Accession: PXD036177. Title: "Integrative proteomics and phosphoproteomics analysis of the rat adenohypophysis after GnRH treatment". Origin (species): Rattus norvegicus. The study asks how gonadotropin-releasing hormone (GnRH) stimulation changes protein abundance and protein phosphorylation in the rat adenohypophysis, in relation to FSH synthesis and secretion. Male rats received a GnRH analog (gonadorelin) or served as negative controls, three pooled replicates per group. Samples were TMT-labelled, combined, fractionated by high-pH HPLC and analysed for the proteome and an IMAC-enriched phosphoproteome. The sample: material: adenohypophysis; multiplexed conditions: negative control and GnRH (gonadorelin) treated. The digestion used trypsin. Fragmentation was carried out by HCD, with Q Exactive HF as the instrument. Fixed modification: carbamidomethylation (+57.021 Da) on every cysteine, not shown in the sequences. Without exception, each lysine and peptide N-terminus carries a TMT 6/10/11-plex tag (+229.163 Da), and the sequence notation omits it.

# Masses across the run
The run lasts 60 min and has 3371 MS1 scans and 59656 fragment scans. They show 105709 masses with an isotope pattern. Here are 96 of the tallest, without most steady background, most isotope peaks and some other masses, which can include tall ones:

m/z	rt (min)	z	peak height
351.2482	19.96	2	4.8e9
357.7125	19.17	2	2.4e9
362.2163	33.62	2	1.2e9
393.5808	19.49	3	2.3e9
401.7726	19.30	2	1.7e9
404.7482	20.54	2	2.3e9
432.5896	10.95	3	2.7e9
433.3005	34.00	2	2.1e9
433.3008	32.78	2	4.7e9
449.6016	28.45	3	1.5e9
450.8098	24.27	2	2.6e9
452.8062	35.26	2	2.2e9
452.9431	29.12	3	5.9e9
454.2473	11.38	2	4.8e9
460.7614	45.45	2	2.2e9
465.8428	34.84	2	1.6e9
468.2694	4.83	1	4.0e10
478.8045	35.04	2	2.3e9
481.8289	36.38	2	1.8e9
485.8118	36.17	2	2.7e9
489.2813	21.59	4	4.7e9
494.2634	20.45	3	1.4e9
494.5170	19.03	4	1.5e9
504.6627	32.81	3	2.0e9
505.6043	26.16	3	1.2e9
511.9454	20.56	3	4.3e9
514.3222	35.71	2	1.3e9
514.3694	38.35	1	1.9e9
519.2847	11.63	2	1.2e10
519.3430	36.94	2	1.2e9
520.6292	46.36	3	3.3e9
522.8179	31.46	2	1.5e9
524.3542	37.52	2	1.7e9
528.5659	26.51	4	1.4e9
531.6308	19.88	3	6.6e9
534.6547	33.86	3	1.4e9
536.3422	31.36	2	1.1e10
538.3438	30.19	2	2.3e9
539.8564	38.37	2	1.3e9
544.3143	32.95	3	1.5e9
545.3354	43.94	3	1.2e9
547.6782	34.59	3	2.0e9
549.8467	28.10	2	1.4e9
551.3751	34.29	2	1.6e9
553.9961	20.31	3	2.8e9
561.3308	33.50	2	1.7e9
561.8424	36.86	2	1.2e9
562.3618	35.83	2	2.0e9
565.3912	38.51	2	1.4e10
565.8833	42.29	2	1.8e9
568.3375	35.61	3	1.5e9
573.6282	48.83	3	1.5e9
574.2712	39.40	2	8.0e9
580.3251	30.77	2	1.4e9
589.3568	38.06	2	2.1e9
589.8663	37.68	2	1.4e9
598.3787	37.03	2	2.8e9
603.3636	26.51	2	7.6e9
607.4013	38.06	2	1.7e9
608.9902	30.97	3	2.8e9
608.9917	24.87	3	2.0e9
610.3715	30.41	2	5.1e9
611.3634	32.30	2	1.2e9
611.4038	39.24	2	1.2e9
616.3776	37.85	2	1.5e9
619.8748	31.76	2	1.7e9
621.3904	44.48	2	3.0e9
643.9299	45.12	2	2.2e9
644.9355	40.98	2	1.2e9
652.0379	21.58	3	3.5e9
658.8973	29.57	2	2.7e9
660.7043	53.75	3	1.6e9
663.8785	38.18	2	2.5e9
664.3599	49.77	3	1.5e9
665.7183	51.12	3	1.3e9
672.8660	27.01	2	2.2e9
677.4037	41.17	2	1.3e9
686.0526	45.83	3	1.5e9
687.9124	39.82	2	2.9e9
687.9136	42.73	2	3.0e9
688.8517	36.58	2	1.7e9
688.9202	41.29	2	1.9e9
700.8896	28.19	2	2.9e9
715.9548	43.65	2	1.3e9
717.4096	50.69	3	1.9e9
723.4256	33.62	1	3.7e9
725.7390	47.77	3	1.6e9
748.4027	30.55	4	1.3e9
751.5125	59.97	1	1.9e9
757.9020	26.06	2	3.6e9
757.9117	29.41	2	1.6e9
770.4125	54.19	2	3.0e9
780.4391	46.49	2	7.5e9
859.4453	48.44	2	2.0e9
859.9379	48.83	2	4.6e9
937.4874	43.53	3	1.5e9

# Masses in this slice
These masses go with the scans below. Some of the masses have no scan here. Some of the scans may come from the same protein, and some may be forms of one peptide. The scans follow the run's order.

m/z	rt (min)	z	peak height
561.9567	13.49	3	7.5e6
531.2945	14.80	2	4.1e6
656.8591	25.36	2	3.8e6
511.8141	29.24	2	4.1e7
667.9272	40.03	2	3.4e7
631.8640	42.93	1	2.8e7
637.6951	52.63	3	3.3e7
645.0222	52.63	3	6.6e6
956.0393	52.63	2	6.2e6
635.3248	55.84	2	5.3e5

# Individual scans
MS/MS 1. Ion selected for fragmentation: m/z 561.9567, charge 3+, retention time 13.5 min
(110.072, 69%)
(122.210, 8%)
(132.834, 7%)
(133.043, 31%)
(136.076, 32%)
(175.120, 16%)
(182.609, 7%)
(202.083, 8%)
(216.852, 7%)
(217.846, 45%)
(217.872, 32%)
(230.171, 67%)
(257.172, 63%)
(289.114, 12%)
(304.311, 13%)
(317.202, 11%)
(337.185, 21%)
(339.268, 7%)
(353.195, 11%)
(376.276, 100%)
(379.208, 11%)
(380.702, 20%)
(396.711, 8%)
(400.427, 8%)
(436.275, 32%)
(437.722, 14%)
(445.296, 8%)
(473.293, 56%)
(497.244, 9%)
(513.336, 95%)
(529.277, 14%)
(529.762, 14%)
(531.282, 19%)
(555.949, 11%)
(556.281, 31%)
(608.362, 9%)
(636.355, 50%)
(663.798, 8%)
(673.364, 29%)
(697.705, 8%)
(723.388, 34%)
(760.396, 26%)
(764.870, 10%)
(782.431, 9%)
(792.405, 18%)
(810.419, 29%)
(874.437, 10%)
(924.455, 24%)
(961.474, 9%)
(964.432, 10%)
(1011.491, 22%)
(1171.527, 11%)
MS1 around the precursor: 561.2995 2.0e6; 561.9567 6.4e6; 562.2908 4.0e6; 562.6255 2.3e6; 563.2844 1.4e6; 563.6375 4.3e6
Explained peaks:
376.28 → y1
513.34 → y2
257.17 → y2++
673.36 → y3
337.19 → y3++
760.40 → y4
380.70 → y4++
874.44 → y5
437.72 → y5++
961.47 → y6
317.20 → b1
473.29 → b3
636.36 → b4
723.39 → b5
810.42 → b6
924.46 → b7
1011.49 → b8
1171.53 → b9
792.41 → b6-H2O
445.30 → a3
608.36 → a4
555.95 → precursor-H2O+++
556.28 → precursor-NH3+++
202.08 → SN internal
289.11 → SSN internal
110.07 → imm. H
133.04 → imm. C(cam)
136.08 → imm. Y
230.17 → tag ion
Peptide call: SGVYSSNSCHK
Est. probability: 99%
Protein: Pro-cathepsin H (Ctsh, P00786)

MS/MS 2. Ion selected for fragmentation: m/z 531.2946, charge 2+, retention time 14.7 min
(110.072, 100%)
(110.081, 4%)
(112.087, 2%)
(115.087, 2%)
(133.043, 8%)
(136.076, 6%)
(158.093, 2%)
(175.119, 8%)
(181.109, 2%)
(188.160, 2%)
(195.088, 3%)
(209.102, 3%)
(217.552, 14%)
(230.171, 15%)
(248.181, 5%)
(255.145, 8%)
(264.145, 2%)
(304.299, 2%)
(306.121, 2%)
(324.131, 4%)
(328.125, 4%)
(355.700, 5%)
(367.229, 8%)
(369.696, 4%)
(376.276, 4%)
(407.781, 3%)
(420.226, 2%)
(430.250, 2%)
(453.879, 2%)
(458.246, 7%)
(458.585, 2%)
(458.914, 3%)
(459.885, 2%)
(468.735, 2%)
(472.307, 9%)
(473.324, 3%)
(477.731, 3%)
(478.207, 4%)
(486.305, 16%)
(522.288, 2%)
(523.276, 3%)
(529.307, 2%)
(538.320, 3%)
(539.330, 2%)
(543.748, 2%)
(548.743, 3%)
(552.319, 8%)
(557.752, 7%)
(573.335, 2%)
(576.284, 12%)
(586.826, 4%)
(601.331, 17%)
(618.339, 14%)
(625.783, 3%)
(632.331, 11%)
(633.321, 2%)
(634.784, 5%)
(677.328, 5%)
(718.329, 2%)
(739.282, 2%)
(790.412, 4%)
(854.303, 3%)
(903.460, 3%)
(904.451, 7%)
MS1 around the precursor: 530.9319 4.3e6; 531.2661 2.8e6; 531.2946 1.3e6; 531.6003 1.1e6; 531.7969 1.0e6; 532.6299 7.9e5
Explained peaks:
175.12 → y1
486.31 → y4
601.33 → y5
576.28 → b4
677.33 → b5
790.41 → b6
158.09 → y1-NH3
255.15 → y2-NH3
522.29 → precursor-H2O++
112.09 → imm. R-NH3
230.17 → tag ion
Peptide call: SSGDTLPR
Est. probability: 98%
Protein: SEC14 domain and spectrin repeat-containing protein 1 (Sestd1, B5DFL9)

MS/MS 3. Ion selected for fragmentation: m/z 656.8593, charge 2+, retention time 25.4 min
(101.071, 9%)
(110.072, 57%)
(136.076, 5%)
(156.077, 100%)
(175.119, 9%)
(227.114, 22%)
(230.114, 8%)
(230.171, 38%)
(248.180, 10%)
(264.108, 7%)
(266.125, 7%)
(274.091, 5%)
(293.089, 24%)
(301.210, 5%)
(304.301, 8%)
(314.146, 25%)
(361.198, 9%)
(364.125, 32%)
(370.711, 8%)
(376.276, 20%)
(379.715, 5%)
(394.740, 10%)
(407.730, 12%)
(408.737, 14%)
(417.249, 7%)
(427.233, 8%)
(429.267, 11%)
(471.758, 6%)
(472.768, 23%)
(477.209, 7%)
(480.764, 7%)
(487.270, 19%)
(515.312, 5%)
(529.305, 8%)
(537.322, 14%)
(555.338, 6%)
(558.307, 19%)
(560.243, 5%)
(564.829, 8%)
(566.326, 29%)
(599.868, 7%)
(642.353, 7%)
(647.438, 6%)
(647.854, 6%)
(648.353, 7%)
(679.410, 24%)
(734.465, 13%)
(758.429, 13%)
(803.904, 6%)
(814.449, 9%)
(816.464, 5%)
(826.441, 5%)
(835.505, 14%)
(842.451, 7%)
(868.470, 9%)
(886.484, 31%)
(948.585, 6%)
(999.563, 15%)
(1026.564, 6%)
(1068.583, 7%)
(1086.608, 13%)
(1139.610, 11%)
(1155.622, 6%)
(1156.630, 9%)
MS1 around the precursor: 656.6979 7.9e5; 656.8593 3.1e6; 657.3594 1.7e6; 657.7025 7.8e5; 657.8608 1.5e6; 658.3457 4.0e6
Explained peaks:
156.08 → y1
227.11 → y2
314.15 → y3
427.23 → y4
826.44 → y8
301.21 → b1
487.27 → b3
558.31 → b4
758.43 → b6
886.48 → b7
999.56 → b8
1086.61 → b9
868.47 → b7-H2O
1068.58 → b9-H2O
1139.61 → b10-H2O
647.85 → precursor-H2O++
648.35 → precursor-NH3++
230.11 → TQ internal
101.07 → imm. Q
110.07 → imm. H
230.17 → tag ion
Peptide call: AADAVTQISAH
Est. probability: 99%
Protein: Plasma membrane calcium-transporting ATPase 4 (Atp2b4, Q64542)

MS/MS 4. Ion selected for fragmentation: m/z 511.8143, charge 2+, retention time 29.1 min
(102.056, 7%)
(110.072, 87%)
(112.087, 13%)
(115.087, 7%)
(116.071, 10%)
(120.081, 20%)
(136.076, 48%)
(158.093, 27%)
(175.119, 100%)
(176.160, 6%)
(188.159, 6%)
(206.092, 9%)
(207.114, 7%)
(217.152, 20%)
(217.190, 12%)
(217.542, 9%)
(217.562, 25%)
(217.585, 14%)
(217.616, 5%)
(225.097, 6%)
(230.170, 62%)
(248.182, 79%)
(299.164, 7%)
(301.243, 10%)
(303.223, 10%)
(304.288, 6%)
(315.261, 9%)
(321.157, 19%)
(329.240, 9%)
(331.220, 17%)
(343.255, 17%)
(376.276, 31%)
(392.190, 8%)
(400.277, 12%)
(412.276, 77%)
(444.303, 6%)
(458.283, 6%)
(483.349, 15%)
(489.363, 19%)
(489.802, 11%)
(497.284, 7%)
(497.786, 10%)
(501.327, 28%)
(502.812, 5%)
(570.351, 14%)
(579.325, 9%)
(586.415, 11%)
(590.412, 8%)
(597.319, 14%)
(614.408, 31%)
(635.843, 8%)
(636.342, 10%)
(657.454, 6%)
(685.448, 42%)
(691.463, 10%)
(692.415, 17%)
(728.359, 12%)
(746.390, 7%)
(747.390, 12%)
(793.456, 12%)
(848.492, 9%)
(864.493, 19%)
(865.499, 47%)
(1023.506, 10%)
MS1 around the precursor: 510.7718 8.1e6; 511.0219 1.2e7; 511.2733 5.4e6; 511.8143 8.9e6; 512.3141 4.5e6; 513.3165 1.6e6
Explained peaks:
175.12 → y1
579.33 → y5
692.42 → y6
331.22 → b1
444.30 → b2
501.33 → b3
614.41 → b4
685.45 → b5
158.09 → y1-NH3
321.16 → y2-NH3
392.19 → y3-NH3
303.22 → a1
586.42 → a4
657.45 → a5
502.81 → precursor-H2O++
112.09 → imm. R-NH3
136.08 → imm. Y
230.17 → tag ion
Peptide call: TIGIAYR
Est. probability: 99%
Protein: Plasma membrane calcium-transporting ATPase 4 (Atp2b4, Q64542)

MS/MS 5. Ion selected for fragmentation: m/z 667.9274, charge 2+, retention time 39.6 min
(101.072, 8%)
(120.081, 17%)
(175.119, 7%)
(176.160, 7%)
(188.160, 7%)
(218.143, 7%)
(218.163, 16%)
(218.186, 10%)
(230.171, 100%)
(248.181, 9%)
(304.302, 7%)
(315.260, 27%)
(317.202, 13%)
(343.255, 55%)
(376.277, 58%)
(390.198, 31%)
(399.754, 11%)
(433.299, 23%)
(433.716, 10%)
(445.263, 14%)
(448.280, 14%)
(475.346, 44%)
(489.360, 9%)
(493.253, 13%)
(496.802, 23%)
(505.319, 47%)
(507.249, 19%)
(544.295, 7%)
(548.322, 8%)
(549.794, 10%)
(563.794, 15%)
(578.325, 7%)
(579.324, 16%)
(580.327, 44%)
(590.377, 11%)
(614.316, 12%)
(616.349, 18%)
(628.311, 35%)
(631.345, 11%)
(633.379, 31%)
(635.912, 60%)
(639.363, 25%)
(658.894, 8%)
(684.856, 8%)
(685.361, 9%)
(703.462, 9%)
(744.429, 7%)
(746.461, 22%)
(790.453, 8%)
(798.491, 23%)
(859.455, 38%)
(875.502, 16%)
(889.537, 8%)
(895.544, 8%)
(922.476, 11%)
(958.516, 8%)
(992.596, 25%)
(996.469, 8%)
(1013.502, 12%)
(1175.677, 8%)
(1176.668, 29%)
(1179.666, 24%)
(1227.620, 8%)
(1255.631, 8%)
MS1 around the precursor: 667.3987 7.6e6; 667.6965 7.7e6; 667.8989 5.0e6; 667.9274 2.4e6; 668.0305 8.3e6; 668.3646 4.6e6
Explained peaks:
376.28 → y1
489.36 → y2
798.49 → y5
399.75 → y5++
895.54 → y6
448.28 → y6++
992.60 → y7
496.80 → y7++
343.26 → b1
315.26 → a1
230.17 → tag ion
Peptide call: LPPPPDIK
Est. probability: 60%
Protein: RNA-binding protein FXR1 (Fxr1, A0ABK0M4P6), if the peptide is right
Likely interfering peptide: SQWLDVK (2+, m/z 667.40): b2 445.26, y2 475.35, b3 631.35, b4 744.43, b5 859.46, y5 889.54, b6 958.52

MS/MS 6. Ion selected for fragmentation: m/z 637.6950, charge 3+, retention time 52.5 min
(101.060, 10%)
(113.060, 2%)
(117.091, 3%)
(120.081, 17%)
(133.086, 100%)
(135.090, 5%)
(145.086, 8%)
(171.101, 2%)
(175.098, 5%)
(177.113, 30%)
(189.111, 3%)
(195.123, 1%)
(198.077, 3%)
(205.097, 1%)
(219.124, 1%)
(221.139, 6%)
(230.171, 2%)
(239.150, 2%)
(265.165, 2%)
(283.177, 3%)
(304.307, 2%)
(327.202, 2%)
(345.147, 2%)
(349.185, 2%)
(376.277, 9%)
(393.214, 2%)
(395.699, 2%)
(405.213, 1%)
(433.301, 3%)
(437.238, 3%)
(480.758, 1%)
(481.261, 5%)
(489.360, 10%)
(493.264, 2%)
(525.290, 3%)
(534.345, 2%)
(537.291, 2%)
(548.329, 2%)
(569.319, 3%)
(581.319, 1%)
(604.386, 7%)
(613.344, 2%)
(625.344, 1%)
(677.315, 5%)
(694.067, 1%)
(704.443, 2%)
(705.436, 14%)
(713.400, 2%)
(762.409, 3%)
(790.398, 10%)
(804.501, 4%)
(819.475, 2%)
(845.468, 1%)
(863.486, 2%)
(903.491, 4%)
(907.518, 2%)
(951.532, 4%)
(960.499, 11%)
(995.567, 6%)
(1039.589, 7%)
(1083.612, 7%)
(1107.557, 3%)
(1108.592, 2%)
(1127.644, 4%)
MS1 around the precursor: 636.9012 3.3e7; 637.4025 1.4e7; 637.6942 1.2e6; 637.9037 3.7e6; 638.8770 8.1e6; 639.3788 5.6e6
Explained peaks:
376.28 → y1
489.36 → y2
604.39 → y3
705.44 → y4
804.50 → y5
677.32 → b4
790.40 → b5
903.49 → b6
960.50 → b7
1107.56 → b8
405.21 → GFVT internal
120.08 → imm. F
230.17 → tag ion
Peptide call: TECGLLGFVTDLK
Est. probability: 99%
Protein: Plasma membrane calcium-transporting ATPase 4 (Atp2b4, Q64542)

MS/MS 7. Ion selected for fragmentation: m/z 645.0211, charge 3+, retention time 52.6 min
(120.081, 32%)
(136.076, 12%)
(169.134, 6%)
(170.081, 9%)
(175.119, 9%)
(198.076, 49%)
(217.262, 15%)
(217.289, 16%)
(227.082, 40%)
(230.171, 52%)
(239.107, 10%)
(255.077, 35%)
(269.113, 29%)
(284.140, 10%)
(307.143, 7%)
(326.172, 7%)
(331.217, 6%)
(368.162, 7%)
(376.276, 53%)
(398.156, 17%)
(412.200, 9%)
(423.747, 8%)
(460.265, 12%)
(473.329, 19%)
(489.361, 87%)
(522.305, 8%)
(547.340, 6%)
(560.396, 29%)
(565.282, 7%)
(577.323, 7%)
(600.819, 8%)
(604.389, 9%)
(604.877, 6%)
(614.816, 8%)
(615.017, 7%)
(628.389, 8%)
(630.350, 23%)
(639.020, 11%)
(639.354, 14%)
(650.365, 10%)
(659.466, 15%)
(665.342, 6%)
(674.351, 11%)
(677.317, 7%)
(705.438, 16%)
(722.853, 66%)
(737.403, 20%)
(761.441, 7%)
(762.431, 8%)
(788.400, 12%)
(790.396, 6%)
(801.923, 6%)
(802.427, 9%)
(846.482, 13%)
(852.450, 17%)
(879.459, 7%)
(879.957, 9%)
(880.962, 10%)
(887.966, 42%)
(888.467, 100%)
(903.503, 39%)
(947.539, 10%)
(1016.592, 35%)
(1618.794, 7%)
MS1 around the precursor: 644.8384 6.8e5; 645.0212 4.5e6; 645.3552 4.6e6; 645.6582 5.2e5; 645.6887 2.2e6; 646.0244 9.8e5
Explained peaks: no assignments
Peptide call: not identified

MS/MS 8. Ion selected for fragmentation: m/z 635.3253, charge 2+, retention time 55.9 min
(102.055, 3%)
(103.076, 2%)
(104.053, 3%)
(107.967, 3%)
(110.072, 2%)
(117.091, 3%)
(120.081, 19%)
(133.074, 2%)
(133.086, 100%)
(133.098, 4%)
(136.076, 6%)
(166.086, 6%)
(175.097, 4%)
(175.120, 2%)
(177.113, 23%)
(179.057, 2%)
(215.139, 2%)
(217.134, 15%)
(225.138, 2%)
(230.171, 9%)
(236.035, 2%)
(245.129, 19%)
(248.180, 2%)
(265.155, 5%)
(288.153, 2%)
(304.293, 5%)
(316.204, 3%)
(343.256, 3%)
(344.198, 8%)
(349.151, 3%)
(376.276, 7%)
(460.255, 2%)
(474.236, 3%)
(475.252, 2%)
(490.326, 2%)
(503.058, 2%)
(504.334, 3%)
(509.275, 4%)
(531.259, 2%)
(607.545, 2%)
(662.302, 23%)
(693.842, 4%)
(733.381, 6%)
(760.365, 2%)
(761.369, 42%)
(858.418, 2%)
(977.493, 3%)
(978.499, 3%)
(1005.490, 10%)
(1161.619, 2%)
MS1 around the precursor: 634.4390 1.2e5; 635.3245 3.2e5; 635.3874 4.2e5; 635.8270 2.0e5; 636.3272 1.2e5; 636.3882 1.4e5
Explained peaks:
166.09 → y1
265.16 → y2
509.28 → y4
474.24 → b2
531.26 → b3
662.30 → b4
761.37 → b5
858.42 → b6
1005.49 → b7
977.49 → a7
344.20 → VPF internal
102.06 → imm. E
104.05 → imm. M
120.08 → imm. F
230.17 → tag ion
Peptide call: EDGMVPFVF
Est. probability: 99%
Protein: RNA-binding protein FXR1 (Fxr1, A0ABK0M4P6)

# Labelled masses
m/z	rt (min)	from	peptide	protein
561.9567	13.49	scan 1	SGVYSSNSCHK	Ctsh
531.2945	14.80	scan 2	SSGDTLPR	Sestd1
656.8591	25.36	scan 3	AADAVTQISAH	Atp2b4
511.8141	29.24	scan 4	TIGIAYR	Atp2b4
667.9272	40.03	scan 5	LPPPPDIK (uncertain)	Fxr1, if the peptide is right
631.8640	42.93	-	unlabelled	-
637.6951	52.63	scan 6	TECGLLGFVTDLK	Atp2b4
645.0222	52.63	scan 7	unlabelled	-
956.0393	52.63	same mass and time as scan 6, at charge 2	TECGLLGFVTDLK	Atp2b4
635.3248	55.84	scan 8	EDGMVPFVF	Fxr1

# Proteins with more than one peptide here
- Scans 3, 4 and 6: 3 peptides of Plasma membrane calcium-transporting ATPase 4 (Atp2b4, Q64542). These scans cover residues 37-47, 535-547 and 637-643 of its 1203 residues.